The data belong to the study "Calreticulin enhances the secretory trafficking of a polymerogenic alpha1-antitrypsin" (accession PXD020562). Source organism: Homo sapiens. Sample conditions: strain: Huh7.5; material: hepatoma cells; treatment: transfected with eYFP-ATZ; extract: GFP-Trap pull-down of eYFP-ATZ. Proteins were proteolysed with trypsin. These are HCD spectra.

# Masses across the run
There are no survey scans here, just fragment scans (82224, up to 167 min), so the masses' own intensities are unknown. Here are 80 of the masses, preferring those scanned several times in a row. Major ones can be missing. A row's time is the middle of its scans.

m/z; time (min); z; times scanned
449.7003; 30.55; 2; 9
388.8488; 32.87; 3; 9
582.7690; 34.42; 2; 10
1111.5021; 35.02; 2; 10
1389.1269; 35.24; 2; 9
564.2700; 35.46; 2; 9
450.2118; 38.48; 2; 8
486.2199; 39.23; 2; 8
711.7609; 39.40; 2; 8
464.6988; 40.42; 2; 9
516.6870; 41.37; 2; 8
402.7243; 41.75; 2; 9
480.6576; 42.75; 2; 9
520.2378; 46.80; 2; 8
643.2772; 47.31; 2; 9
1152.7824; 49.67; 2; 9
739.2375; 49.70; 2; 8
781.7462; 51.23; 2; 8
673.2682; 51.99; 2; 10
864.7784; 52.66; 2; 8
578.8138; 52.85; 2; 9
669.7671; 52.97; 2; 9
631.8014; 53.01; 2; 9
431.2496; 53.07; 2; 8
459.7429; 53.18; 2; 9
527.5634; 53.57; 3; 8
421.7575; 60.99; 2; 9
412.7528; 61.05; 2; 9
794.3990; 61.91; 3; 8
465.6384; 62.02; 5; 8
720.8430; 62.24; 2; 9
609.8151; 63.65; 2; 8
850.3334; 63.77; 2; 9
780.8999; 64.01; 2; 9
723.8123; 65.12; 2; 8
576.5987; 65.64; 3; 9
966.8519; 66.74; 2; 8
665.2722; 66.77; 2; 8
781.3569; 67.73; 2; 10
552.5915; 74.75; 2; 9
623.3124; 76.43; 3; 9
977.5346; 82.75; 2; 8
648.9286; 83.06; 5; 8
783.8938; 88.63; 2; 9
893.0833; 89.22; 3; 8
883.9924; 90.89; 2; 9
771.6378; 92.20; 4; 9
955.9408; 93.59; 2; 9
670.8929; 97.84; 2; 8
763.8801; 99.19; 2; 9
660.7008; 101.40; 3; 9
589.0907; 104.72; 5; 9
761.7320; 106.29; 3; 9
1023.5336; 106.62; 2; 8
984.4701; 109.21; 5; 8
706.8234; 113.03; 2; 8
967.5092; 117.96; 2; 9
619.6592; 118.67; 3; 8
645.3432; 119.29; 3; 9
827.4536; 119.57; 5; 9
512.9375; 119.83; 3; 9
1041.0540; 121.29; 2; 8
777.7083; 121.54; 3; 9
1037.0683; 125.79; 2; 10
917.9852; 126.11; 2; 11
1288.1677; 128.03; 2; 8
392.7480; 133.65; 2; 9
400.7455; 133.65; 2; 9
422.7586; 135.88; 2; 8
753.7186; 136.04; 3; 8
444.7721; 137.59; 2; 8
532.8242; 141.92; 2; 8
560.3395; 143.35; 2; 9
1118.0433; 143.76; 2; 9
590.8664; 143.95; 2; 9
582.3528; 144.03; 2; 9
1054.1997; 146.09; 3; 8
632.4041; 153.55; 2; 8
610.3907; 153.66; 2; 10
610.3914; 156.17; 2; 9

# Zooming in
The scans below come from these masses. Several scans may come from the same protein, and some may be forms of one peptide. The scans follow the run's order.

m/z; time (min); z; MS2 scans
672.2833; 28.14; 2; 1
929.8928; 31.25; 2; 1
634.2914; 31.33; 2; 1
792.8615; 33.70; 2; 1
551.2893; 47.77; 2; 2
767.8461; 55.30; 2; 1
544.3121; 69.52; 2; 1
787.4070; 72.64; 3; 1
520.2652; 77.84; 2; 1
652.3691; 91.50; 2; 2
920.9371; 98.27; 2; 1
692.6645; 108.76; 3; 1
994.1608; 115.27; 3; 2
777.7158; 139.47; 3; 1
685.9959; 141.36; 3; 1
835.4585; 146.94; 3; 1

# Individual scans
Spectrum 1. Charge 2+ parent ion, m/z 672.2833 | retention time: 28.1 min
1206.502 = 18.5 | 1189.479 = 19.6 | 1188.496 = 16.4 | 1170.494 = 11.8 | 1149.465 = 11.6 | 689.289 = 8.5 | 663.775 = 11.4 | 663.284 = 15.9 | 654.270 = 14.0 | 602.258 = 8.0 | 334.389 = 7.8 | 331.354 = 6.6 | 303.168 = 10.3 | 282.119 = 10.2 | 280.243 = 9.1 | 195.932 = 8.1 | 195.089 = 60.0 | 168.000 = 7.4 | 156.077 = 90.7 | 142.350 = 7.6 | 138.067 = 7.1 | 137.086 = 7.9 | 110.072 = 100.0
Putative peptide: HGSTSGQSSSSGQH - probable, 90%
Protein: Hornerin (HRNR, Q86YZ3), a common contaminant
Marked peaks:
* 110.07 = imm H
* 138.07 = y1-H2O
* 156.08 = y1
* 195.09 = b2
* 282.12 = b3
* 602.26 = y6
* 663.28 = precursor-H2O++
* 663.78 = precursor-NH3++
* 689.29 = y7
* 1149.47 = y12
* 1170.49 = b13-H2O
* 1188.50 = b13
* 1189.48 = y13-NH3
* 1206.50 = y13

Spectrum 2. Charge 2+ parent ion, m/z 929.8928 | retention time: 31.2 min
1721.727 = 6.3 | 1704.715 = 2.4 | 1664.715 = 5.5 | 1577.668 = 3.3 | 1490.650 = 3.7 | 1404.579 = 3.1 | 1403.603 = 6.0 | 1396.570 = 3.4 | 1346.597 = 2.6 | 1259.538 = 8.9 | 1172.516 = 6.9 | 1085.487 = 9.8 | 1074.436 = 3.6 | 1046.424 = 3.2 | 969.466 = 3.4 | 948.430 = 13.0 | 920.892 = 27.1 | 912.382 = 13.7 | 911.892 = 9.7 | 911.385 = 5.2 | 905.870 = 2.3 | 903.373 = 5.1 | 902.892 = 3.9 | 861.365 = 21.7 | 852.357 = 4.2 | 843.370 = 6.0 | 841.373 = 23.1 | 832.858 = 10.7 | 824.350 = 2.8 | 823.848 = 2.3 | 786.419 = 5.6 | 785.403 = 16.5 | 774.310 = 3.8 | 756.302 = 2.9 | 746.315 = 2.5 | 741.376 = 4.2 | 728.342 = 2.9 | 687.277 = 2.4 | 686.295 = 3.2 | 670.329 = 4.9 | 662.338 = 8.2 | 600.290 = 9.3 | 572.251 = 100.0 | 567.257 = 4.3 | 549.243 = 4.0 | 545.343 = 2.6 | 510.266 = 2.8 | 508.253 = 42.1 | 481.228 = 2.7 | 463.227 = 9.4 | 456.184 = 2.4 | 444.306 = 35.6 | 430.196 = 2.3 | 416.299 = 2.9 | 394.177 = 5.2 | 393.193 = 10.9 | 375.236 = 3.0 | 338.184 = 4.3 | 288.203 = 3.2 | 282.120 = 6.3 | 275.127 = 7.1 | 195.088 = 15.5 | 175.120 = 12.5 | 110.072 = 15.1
Putative peptide: HGSSSGSSSHYGQHGSGSR - secure, 99%
Protein: Hornerin (HRNR, Q86YZ3), a common contaminant
Marked peaks:
* 110.07 = imm H
* 175.12 = y1
* 195.09 = b2
* 282.12 = b3
* 456.18 = b5
* 463.23 = y5
* 600.29 = y6
* 687.28 = b8
* 728.34 = y7
* 756.30 = b9-H2O
* 774.31 = b9
* 823.85 = y17-H2O++
* 824.35 = y17-NH3++
* 832.86 = y17++
* 852.36 = y18-H2O++
* 861.37 = y18++
* 920.89 = precursor-H2O++
* 948.43 = y9
* 1046.42 = a11
* 1074.44 = b11
* 1085.49 = y10
* 1172.52 = y11
* 1259.54 = y12
* 1346.60 = y13
* 1396.57 = b14
* 1403.60 = y14
* 1490.65 = y15
* 1577.67 = y16
* 1664.72 = y17
* 1704.72 = y18-NH3
* 1721.73 = y18

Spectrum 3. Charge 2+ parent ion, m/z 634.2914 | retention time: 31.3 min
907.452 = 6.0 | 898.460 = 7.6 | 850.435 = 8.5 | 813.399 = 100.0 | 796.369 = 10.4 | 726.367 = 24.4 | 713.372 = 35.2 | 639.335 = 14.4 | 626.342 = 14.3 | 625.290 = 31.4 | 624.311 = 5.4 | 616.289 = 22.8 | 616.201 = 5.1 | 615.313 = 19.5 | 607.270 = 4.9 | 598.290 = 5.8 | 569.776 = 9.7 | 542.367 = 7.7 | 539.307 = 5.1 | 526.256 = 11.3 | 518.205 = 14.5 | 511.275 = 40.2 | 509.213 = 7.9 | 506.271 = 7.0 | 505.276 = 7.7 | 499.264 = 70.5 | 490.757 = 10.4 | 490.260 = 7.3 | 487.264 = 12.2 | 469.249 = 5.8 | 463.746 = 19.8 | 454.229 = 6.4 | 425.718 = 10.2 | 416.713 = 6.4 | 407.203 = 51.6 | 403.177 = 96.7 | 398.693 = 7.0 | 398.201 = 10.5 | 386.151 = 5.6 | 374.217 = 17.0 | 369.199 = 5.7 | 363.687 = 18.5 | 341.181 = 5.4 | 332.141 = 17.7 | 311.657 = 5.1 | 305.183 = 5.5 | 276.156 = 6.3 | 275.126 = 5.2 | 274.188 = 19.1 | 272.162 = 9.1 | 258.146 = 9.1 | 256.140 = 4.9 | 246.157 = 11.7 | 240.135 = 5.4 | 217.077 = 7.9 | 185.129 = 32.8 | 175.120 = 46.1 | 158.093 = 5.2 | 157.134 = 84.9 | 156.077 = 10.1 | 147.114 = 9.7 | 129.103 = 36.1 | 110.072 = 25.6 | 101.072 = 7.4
Putative peptide: ESGSGHSSGLGHR - secure, 99%
Protein: Hornerin (HRNR, Q86YZ3), a common contaminant
Marked peaks:
* 110.07 = imm H
* 158.09 = y1-NH3
* 175.12 = y1
* 369.20 = y3
* 416.71 = y8-H2O++
* 425.72 = y8++
* 454.23 = y9++
* 526.26 = y11++
* 539.31 = y5
* 569.78 = y12++
* 625.29 = precursor-H2O++
* 626.34 = y6
* 713.37 = y7
* 850.44 = y8
* 907.45 = y9

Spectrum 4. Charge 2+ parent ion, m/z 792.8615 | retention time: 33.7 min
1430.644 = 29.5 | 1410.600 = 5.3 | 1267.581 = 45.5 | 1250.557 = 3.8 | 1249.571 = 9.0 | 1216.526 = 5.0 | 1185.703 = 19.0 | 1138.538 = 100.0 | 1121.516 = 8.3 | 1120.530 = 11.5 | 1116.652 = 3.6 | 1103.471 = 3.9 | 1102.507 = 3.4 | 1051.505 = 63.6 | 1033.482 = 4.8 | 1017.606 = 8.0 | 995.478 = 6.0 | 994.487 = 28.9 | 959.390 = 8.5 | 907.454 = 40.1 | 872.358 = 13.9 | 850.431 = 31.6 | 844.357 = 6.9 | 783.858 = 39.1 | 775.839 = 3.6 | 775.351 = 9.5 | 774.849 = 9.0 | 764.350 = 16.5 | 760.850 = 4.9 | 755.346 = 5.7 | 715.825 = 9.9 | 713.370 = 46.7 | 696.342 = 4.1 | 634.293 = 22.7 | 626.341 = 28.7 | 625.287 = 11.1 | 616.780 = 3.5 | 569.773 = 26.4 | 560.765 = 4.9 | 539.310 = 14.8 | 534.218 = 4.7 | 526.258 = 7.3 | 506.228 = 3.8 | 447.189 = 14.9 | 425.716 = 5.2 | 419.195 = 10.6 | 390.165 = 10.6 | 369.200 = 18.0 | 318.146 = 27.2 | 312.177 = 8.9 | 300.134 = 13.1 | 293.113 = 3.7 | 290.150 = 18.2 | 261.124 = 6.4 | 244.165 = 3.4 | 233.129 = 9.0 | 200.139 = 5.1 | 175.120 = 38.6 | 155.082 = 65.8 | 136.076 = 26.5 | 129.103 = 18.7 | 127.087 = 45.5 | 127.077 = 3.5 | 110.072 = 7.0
Relative to scan 3, the neutral mass is about 317.14 Da heavier. Shared peaks include that scan's y5, y6, y7, y8, y8++, y9, y11++ and y12++.
Putative peptide: GPYESGSGHSSGLGHR - secure, 99%
Protein: Hornerin (HRNR, Q86YZ3), a common contaminant
Marked peaks:
* 110.07 = imm H
* 127.09 = a2
* 136.08 = imm Y
* 155.08 = b2
* 175.12 = y1
* 233.13 = internal-PY-CO
* 261.12 = internal-PY
* 290.15 = a3
* 293.11 = internal-YE
* 300.13 = b3-H2O
* 312.18 = y2
* 318.15 = b3
* 369.20 = y3
* 390.17 = internal-PYE
* 419.20 = a4
* 425.72 = y8++
* 447.19 = b4
* 506.23 = a5
* 526.26 = y11++
* 534.22 = b5
* 539.31 = y5
* 560.77 = y12-H2O++
* 569.77 = y12++
* 625.29 = y13-H2O++
* 626.34 = y6
* 634.29 = y13++
* 696.34 = y7-NH3
* 713.37 = y7
* 715.83 = y14++
* 755.35 = y15-H2O++
* 764.35 = y15++
* 783.86 = precursor-H2O++
* 844.36 = a9
* 850.43 = y8
* 872.36 = b9
* 907.45 = y9
* 959.39 = b10
* 994.49 = y10
* 1033.48 = y11-H2O
* 1051.51 = y11
* 1120.53 = y12-H2O
* 1121.52 = y12-NH3
* 1138.54 = y12
* 1216.53 = b13
* 1249.57 = y13-H2O
* 1250.56 = y13-NH3
* 1267.58 = y13
* 1410.60 = b15
* 1430.64 = y14

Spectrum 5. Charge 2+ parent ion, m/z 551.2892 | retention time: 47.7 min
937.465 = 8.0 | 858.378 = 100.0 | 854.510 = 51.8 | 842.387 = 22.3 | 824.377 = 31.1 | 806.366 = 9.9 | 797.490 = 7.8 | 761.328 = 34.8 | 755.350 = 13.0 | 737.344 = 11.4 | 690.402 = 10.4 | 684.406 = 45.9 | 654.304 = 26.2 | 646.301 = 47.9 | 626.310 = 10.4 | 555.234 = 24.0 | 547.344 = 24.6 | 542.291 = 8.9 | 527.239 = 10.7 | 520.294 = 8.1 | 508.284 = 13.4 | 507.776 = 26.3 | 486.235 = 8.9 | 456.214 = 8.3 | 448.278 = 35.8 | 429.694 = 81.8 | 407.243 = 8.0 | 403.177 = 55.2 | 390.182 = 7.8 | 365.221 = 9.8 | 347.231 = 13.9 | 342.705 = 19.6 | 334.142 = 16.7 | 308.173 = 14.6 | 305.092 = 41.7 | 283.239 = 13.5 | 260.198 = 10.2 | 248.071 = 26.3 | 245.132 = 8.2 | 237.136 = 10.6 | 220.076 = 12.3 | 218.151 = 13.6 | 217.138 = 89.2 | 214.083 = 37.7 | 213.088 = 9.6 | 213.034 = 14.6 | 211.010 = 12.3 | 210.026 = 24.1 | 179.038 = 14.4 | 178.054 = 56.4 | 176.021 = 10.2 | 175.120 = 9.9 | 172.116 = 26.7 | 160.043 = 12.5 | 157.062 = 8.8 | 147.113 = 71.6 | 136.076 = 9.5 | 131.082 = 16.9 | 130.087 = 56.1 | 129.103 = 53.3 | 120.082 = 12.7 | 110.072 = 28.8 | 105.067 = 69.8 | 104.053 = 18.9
Putative peptide: SC(cam)GLHVTSIK - secure, 99%
Protein: CTP synthase 1 (CTPS1, P17812)
Marked peaks:
* 110.07 = imm H
* 129.10 = y1-H2O
* 130.09 = y1-NH3
* 147.11 = y1
* 220.08 = a2
* 248.07 = b2
* 260.20 = y2
* 305.09 = b3
* 308.17 = internal-GLH
* 342.71 = y6++
* 347.23 = y3
* 407.24 = internal-GLHV
* 448.28 = y4
* 507.78 = y9++
* 527.24 = a5
* 542.29 = precursor-H2O++
* 547.34 = y5
* 555.23 = b5
* 626.31 = a6
* 654.30 = b6
* 684.41 = y6
* 737.34 = b7-H2O
* 755.35 = b7
* 797.49 = y7
* 824.38 = b8-H2O
* 842.39 = b8
* 854.51 = y8
* 937.47 = b9-H2O

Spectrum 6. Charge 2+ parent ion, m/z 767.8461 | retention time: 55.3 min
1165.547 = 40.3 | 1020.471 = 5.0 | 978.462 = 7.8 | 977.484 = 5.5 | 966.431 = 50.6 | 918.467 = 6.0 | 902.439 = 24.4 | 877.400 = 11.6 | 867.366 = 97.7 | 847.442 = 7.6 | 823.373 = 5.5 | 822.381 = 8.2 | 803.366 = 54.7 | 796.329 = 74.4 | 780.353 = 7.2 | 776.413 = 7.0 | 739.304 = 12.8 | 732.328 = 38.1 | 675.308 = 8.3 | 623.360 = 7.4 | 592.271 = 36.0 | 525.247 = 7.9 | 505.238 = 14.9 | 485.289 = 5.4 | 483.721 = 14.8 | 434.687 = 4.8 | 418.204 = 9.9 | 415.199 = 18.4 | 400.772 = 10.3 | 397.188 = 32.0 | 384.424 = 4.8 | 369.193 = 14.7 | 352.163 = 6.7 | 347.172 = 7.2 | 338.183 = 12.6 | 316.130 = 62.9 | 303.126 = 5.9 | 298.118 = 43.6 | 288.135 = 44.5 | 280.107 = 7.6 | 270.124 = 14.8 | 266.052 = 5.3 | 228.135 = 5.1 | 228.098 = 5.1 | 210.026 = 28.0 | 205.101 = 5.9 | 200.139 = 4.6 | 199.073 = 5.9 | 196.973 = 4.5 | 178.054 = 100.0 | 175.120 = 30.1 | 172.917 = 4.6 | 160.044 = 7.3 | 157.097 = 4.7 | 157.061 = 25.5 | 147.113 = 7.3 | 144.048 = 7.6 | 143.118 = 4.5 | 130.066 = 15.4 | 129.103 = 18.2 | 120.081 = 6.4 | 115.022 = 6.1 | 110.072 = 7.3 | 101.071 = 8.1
Putative peptide: unknown

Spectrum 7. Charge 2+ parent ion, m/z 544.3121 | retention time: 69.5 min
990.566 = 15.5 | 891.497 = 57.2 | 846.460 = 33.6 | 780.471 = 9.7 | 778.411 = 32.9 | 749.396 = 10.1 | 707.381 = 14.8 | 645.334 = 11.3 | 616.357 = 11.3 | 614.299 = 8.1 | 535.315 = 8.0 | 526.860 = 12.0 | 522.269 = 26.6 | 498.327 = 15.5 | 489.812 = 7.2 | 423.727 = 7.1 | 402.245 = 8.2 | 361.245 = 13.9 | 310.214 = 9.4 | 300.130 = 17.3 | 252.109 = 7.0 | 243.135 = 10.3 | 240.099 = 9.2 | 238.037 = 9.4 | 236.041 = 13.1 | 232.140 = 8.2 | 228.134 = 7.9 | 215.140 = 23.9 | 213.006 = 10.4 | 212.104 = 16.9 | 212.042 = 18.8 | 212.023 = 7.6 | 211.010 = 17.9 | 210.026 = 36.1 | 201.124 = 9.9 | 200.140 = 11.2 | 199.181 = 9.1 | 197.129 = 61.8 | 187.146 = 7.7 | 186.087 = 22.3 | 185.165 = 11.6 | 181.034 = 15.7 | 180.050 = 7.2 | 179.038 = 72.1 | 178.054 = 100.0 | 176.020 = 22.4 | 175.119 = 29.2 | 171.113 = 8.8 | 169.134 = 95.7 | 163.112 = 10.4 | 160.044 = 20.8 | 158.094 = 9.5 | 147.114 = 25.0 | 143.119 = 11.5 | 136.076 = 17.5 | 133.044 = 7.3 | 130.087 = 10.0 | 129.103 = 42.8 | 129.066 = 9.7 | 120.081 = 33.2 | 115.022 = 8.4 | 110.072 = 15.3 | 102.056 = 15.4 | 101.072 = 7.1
Putative peptide: PVIAC(cam)SVTIK - secure, 99%
Protein: NHP2-like protein 1 (SNU13, P55769)
Marked peaks:
* 129.10 = y1-H2O
* 130.09 = y1-NH3
* 133.04 = imm C(cam)
* 147.11 = y1
* 169.13 = a2
* 197.13 = b2
* 310.21 = b3
* 361.25 = y3
* 535.32 = precursor-H2O++
* 707.38 = y6
* 778.41 = y7
* 891.50 = y8
* 990.57 = y9

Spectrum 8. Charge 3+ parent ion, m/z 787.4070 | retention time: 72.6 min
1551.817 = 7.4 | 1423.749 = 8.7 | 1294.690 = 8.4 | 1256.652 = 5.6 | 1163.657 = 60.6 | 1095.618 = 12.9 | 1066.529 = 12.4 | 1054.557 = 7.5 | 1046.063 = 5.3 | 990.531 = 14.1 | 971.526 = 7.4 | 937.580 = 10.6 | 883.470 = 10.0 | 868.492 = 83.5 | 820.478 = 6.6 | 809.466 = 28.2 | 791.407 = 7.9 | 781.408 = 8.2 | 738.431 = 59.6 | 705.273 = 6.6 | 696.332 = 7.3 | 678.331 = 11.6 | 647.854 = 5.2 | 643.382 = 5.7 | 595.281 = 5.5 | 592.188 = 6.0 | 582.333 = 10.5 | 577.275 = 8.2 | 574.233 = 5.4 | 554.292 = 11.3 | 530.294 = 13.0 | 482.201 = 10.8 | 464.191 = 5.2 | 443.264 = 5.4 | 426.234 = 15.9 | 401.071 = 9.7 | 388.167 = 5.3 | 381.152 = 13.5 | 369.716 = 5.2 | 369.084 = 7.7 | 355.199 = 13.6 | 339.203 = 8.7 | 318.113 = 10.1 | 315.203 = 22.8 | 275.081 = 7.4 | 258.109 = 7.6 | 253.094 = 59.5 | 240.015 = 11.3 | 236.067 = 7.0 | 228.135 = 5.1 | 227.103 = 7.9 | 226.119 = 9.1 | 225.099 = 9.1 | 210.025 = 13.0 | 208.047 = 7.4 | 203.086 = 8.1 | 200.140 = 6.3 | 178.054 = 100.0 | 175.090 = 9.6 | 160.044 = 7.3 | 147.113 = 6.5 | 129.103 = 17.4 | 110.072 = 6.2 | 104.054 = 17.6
Putative peptide: DHQTITIQEMPEKAPAGQLPR - secure, 99%
Protein: DNA replication licensing factor MCM3 (MCM3, P25205)
Marked peaks:
* 104.05 = imm M
* 110.07 = imm H
* 200.14 = internal-KA
* 225.10 = a2
* 226.12 = internal-PAG
* 227.10 = internal-PE
* 253.09 = b2
* 258.11 = internal-QE
* 339.20 = internal-QLP
* 355.20 = internal-PEK
* 369.72 = y7++
* 381.15 = b3
* 426.23 = internal-PEKA
* 464.19 = b4-H2O
* 482.20 = b4
* 577.28 = b5-H2O
* 582.33 = y11++
* 595.28 = b5
* 647.85 = y12++
* 678.33 = b6-H2O
* 696.33 = b6
* 738.43 = y7
* 781.41 = precursor-H2O+++
* 791.41 = b7-H2O
* 809.47 = y8
* 883.47 = y16++
* 990.53 = y18++
* 1046.06 = y19-NH3++
* 1054.56 = y19++
* 1066.53 = b9
* 1163.66 = y11
* 1294.69 = y12
* 1423.75 = y13
* 1551.82 = y14

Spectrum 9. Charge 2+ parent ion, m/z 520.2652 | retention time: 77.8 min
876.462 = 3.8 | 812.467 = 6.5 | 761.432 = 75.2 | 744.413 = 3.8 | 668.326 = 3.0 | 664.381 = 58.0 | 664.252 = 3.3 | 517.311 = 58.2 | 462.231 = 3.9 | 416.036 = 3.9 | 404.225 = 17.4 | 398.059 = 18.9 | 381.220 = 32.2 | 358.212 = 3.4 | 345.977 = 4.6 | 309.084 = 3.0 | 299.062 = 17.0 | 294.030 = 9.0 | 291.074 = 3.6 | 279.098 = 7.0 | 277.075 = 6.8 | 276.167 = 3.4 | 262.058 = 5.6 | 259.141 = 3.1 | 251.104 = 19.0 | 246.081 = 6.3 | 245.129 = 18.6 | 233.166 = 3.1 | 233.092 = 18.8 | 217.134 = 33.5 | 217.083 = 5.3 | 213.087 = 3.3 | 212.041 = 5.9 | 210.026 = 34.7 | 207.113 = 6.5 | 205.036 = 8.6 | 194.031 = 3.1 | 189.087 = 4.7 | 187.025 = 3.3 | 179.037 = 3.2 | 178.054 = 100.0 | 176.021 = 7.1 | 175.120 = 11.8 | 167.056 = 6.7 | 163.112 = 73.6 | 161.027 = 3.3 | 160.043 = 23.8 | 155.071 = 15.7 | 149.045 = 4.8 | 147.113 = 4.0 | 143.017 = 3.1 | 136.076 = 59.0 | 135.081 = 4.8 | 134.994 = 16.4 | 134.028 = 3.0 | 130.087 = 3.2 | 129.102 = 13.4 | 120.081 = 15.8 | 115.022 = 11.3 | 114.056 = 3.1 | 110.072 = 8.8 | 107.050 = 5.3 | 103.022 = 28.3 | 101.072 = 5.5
Putative peptide: YDPFLQTR - secure, 99%
Protein: Elongator complex protein 3 (ELP3, Q9H9T3)
Marked peaks:
* 101.07 = imm Q
* 120.08 = imm F
* 136.08 = imm Y
* 175.12 = y1
* 251.10 = a2
* 259.14 = y2-NH3
* 276.17 = y2
* 279.10 = b2
* 358.21 = internal-PFL
* 381.22 = y6++
* 404.23 = y3
* 517.31 = y4
* 664.38 = y5
* 744.41 = y6-NH3
* 761.43 = y6
* 876.46 = y7

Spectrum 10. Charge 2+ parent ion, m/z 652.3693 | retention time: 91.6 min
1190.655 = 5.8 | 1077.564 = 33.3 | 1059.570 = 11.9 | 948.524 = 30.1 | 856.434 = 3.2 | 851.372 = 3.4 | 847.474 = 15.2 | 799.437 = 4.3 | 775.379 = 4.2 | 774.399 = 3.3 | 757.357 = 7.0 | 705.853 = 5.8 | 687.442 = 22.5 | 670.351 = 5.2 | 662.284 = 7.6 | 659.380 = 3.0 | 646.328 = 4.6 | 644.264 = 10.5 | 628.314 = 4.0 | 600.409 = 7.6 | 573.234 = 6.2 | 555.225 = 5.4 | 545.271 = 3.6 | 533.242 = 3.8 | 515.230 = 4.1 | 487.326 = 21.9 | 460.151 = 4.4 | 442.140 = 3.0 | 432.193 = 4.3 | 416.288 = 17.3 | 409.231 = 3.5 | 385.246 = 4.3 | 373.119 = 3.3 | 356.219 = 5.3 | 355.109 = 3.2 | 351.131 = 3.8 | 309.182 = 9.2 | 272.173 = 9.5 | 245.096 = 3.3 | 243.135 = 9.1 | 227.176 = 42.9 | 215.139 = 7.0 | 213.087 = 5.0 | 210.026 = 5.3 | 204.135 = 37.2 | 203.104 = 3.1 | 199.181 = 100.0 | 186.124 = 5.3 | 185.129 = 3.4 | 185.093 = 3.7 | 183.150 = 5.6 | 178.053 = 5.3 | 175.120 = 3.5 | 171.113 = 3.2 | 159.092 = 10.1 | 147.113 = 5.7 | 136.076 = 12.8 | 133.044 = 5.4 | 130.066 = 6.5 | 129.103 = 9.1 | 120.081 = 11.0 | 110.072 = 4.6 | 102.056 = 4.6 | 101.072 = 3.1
Putative peptide: LLETC(cam)SIALVGK - secure, 99%
Protein: CTP synthase 1 (CTPS1, P17812)
Marked peaks:
* 102.06 = imm E
* 129.10 = y1-H2O
* 133.04 = imm C(cam)
* 147.11 = y1
* 185.13 = internal-IA
* 186.12 = y2-H2O
* 199.18 = a2
* 204.14 = y2
* 215.14 = internal-LE-CO
* 227.18 = b2
* 243.14 = internal-LE
* 356.22 = b3
* 385.25 = internal-SIAL
* 416.29 = y4
* 432.19 = internal-C(cam)SIA
* 487.33 = y5
* 600.41 = y6
* 687.44 = y7
* 847.47 = y8
* 948.52 = y9
* 1077.56 = y10
* 1190.66 = y11

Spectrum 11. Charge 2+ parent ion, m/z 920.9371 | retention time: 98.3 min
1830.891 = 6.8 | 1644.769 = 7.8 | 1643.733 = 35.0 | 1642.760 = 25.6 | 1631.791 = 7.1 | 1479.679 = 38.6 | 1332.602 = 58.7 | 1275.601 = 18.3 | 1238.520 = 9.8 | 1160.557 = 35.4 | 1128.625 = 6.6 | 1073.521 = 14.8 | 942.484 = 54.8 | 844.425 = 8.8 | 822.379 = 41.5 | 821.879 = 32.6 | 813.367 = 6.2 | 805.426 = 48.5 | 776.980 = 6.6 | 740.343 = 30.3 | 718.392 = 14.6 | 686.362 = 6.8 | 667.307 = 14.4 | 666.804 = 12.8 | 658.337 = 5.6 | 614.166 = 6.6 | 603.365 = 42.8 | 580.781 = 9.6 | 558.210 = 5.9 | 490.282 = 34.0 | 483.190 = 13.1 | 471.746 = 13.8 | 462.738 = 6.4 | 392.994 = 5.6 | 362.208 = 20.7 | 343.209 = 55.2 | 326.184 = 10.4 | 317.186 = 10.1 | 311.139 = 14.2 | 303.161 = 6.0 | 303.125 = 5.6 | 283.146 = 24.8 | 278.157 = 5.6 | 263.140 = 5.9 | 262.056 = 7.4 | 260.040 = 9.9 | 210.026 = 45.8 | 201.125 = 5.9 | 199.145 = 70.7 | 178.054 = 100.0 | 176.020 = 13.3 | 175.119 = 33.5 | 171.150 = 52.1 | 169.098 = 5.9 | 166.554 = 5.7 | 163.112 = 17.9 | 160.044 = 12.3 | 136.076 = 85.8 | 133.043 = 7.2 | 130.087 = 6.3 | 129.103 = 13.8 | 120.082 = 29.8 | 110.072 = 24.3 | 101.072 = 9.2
Putative peptide: VVYFGDSMHSDIFPAR - secure, 99%
Protein: 5'-nucleotidase domain-containing protein 1 (NT5DC1, Q5TFE4)
Marked peaks:
* 110.07 = imm H
* 120.08 = imm F
* 136.08 = imm Y
* 169.10 = internal-PA
* 171.15 = a2
* 175.12 = y1
* 199.15 = b2
* 263.14 = internal-VY
* 283.15 = internal-YF-CO
* 311.14 = internal-YF
* 326.18 = y3-NH3
* 343.21 = y3
* 362.21 = b3
* 462.74 = y8-H2O++
* 471.75 = y8++
* 483.19 = internal-YFGD
* 490.28 = y4
* 580.78 = y10++
* 603.37 = y5
* 666.80 = y12++
* 667.31 = b12-H2O++
* 718.39 = y6
* 740.34 = y13++
* 805.43 = y7
* 813.37 = y14-NH3++
* 821.88 = y14++
* 822.38 = y14++ 13C
* 942.48 = y8
* 1073.52 = y9
* 1160.56 = y10
* 1238.52 = b11
* 1275.60 = y11
* 1332.60 = y12
* 1479.68 = y13
* 1642.76 = y14

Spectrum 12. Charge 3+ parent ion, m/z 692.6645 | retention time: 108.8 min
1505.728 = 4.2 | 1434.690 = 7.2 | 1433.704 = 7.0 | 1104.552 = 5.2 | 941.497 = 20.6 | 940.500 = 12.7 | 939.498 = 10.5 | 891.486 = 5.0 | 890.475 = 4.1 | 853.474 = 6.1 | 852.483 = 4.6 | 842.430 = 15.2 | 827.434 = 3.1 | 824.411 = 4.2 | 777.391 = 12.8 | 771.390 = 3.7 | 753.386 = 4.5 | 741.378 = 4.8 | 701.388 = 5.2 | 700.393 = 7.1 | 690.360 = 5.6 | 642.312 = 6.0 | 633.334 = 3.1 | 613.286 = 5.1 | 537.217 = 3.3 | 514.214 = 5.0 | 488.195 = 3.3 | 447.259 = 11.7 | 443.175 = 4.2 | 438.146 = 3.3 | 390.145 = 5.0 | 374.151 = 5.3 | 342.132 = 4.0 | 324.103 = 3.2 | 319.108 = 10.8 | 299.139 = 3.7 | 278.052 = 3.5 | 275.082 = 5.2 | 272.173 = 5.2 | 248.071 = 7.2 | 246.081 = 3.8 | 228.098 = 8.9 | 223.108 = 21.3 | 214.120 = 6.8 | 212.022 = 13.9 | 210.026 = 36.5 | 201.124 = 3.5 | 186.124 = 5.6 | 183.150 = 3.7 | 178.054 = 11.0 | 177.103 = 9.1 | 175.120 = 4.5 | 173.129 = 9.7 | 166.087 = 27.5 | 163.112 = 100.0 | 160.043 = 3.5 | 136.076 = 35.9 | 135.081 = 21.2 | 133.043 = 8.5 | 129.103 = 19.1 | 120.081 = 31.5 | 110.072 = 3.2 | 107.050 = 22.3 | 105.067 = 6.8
Putative peptide: unassigned

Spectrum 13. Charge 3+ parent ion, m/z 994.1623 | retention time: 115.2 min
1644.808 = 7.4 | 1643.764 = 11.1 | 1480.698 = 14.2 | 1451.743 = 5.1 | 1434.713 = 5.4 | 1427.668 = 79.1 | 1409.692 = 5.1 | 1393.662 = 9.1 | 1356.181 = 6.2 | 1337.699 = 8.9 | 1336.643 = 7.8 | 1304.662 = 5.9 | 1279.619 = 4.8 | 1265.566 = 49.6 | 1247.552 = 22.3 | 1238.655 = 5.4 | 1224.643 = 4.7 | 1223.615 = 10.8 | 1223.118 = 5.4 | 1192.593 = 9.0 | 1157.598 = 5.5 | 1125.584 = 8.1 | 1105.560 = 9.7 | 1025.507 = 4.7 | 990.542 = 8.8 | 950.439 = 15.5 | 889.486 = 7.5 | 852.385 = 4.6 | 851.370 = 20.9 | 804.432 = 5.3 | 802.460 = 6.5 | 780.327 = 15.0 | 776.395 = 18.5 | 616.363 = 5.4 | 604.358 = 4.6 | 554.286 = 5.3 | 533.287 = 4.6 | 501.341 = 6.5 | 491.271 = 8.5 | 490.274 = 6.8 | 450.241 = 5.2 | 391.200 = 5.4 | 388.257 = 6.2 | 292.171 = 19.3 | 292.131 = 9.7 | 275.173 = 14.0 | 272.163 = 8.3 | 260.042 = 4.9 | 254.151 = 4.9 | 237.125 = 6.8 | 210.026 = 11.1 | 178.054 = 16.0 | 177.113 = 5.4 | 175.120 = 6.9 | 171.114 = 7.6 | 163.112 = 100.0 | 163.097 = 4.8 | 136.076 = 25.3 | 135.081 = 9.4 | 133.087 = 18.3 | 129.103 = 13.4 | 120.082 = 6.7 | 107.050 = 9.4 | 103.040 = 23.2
Putative peptide: IGTYTGPLQHGIVYSGGSSDTIC(cam)DLLGAK - secure, 99%
Protein: Cytosolic purine 5'-nucleotidase (NT5C2, P49902)
Marked peaks:
* 129.10 = y1-H2O
* 136.08 = imm Y
* 171.11 = b2
* 254.15 = b3-H2O
* 272.16 = b3
* 275.17 = y3
* 388.26 = y4
* 501.34 = y5
* 533.29 = internal-PLQHG
* 554.29 = b11-H2O++
* 616.36 = y6
* 776.40 = y7
* 889.49 = y8
* 990.54 = y9
* 1025.51 = y20++
* 1105.56 = y10
* 1125.58 = b11
* 1192.59 = y11
* 1223.12 = y24++
* 1223.62 = y24++ 13C
* 1238.66 = b12
* 1279.62 = y12
* 1336.64 = y13
* 1337.70 = b13
* 1393.66 = y14
* 1480.70 = y15
* 1643.76 = y16

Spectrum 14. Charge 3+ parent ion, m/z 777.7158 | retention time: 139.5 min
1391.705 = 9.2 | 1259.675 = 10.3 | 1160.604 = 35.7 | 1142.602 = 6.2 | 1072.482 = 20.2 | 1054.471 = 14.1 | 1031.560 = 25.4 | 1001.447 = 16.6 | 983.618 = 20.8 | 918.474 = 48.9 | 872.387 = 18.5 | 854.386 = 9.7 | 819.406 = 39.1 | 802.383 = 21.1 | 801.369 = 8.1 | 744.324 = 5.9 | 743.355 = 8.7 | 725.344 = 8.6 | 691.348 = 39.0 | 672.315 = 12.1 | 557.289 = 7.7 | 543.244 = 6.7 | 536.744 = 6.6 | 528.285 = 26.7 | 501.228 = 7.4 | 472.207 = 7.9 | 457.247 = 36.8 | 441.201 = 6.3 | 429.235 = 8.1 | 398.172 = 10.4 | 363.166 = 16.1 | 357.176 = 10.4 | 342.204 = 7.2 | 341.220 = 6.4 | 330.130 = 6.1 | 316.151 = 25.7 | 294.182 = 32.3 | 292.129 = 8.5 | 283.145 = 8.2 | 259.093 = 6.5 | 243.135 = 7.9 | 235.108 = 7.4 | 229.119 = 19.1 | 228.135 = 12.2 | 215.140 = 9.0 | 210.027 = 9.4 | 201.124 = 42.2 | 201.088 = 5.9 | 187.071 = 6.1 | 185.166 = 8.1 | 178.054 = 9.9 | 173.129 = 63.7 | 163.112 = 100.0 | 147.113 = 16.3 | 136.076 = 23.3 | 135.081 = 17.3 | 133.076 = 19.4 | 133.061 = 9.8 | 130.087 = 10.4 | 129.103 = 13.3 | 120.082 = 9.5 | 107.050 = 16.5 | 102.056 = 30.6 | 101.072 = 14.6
Putative peptide: TVDLQDAEEAVELVQYAYFK - secure, 99%
Protein: DNA replication licensing factor MCM3 (MCM3, P25205)
Marked peaks:
* 101.07 = imm Q
* 102.06 = imm E
* 120.08 = imm F
* 129.10 = y1-H2O
* 130.09 = y1-NH3
* 136.08 = imm Y
* 147.11 = y1
* 173.13 = a2
* 187.07 = internal-DA
* 201.09 = internal-AE
* 201.12 = b2
* 215.14 = internal-EL-CO
* 228.14 = internal-VQ
* 229.12 = internal-DL
* 235.11 = internal-YA
* 243.14 = internal-EL
* 259.09 = internal-EE
* 292.13 = internal-QY
* 294.18 = y2
* 316.15 = b3
* 330.13 = internal-AEE
* 341.22 = internal-LVQ
* 342.20 = internal-VEL
* 357.18 = internal-DLQ
* 363.17 = internal-QYA
* 398.17 = internal-YAY
* 429.24 = b4
* 457.25 = y3
* 472.21 = internal-DLQD
* 528.29 = y4
* 557.29 = b5
* 672.32 = b6
* 691.35 = y5
* 725.34 = b7-H2O
* 743.36 = b7
* 802.38 = y6-NH3
* 819.41 = y6
* 854.39 = b8-H2O
* 918.47 = y7
* 1001.45 = b9
* 1031.56 = y8
* 1054.47 = b10-H2O
* 1072.48 = b10
* 1142.60 = y9-H2O
* 1160.60 = y9
* 1259.68 = y10

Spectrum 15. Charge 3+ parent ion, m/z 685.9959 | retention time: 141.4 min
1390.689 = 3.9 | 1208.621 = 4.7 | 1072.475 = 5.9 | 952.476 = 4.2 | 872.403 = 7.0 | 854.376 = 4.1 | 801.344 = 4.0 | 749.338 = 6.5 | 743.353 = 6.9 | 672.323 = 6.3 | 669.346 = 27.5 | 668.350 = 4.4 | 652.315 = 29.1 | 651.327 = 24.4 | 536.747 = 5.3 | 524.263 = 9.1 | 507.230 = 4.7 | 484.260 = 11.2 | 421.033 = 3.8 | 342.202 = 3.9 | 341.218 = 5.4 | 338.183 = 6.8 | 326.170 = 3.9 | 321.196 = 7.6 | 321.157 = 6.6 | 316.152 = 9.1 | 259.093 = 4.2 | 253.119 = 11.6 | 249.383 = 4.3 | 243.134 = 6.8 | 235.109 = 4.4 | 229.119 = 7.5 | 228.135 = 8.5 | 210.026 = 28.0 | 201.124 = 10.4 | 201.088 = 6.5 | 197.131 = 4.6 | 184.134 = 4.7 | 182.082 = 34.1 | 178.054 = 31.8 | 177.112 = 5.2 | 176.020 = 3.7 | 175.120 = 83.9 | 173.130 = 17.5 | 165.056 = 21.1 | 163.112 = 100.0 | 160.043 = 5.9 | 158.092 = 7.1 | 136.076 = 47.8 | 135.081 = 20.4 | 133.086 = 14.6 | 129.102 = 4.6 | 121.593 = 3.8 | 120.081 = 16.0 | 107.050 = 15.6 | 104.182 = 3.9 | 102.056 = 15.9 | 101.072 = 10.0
Compared with scan 14, this peptide measures about 275.16 Da lighter. Shared peaks include that scan's b2, b3, b6, b7 and b10. Moved by the same mass: that scan's y3 to 182.08 (y1 here), y4 to 253.12 (y2 here).
Putative peptide: TVDLQDAEEAVELVQYAY - probable, 90%
Protein: DNA replication licensing factor MCM3 (MCM3, P25205)
Marked peaks:
* 101.07 = imm Q
* 102.06 = imm E
* 136.08 = imm Y
* 173.13 = a2
* 182.08 = y1
* 201.12 = b2
* 235.11 = y2-H2O
* 253.12 = y2
* 316.15 = b3
* 341.22 = internal-LVQ
* 342.20 = internal-VEL
* 652.32 = y17+++
* 672.32 = b6
* 743.35 = b7
* 872.40 = b8
* 1072.48 = b10

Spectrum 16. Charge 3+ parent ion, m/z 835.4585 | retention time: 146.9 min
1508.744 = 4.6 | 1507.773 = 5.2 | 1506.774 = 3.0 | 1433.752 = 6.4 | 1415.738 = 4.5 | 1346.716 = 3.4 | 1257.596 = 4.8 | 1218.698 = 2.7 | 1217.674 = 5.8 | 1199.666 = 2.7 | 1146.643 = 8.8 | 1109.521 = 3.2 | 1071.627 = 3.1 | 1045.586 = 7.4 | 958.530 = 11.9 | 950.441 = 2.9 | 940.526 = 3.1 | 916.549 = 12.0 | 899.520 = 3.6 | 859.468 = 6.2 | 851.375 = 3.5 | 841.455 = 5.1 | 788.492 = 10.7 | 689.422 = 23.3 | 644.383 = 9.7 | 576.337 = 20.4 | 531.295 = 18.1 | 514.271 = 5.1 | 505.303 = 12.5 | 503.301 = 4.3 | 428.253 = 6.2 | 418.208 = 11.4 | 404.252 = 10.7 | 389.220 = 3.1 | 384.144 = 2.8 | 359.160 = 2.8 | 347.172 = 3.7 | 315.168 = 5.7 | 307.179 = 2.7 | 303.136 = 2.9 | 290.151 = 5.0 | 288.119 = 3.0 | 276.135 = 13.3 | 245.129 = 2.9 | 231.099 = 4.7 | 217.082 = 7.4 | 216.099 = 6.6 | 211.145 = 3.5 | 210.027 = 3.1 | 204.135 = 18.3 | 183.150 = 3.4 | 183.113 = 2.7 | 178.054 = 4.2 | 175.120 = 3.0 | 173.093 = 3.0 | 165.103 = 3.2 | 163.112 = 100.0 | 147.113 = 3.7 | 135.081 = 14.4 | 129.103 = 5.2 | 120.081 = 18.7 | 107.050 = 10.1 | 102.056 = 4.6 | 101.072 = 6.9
Putative peptide: AAFQIISQVISEATEQVLATTVGK - secure, 99%
Protein: A-kinase anchor protein 1, mitochondrial (AKAP1, Q92667)
Marked peaks:
* 101.07 = imm Q
* 102.06 = imm E
* 120.08 = imm F
* 129.10 = y1-H2O
* 147.11 = y1
* 173.09 = internal-AT
* 204.14 = y2
* 216.10 = internal-SQ
* 217.08 = internal-SE
* 231.10 = internal-TE
* 276.14 = internal-FQ
* 288.12 = internal-SEA
* 290.15 = b3
* 315.17 = internal-SQV
* 347.17 = internal-AFQ
* 359.16 = internal-TEQ
* 389.22 = internal-FQI
* 404.25 = y4
* 418.21 = b4
* 428.25 = internal-ISQV
* 503.30 = a5
* 505.30 = y5
* 514.27 = b5-NH3
* 531.30 = b5
* 576.34 = y6
* 644.38 = b6
* 689.42 = y7
* 788.49 = y8
* 841.46 = b8-H2O
* 859.47 = b8
* 899.52 = y9-NH3
* 916.55 = y9
* 940.53 = b9-H2O
* 958.53 = b9
* 1045.59 = y10
* 1071.63 = b10
* 1146.64 = y11
* 1199.67 = y12-H2O
* 1217.67 = y12
* 1346.72 = y13
* 1415.74 = y14-H2O
* 1433.75 = y14

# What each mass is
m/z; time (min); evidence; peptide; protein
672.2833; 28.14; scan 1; HGSTSGQSSSSGQH; HRNR, a contaminant
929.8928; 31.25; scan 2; HGSSSGSSSHYGQHGSGSR; HRNR, a contaminant
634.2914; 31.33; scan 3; ESGSGHSSGLGHR; HRNR, a contaminant
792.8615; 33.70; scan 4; GPYESGSGHSSGLGHR; HRNR, a contaminant
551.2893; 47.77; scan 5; SC(cam)GLHVTSIK; CTPS1
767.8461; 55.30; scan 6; unassigned; -
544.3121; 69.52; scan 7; PVIAC(cam)SVTIK; SNU13
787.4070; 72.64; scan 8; DHQTITIQEMPEKAPAGQLPR; MCM3
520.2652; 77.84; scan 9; YDPFLQTR; ELP3
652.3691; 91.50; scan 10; LLETC(cam)SIALVGK; CTPS1
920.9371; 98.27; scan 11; VVYFGDSMHSDIFPAR; NT5DC1
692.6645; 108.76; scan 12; unassigned; -
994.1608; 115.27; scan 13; IGTYTGPLQHGIVYSGGSSDTIC(cam)DLLGAK; NT5C2
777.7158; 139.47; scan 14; TVDLQDAEEAVELVQYAYFK; MCM3
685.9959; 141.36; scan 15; TVDLQDAEEAVELVQYAY; MCM3
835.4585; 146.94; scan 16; AAFQIISQVISEATEQVLATTVGK; AKAP1

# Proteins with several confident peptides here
- Scans 1, 2, 3 and 4: 4 peptides of Hornerin (HRNR, Q86YZ3), a common contaminant. These scans cover residues 844-857, 1038-1053 and 1209-1227 of its 2850 residues.
- Scans 5 and 10: 2 peptides of CTP synthase 1 (CTPS1, P17812). These scans cover residues 29-38 and 295-306 of its 591 residues.
- Scans 8, 14 and 15: 3 peptides of DNA replication licensing factor MCM3 (MCM3, P25205). These scans cover residues 195-215 and 636-655 of its 808 residues.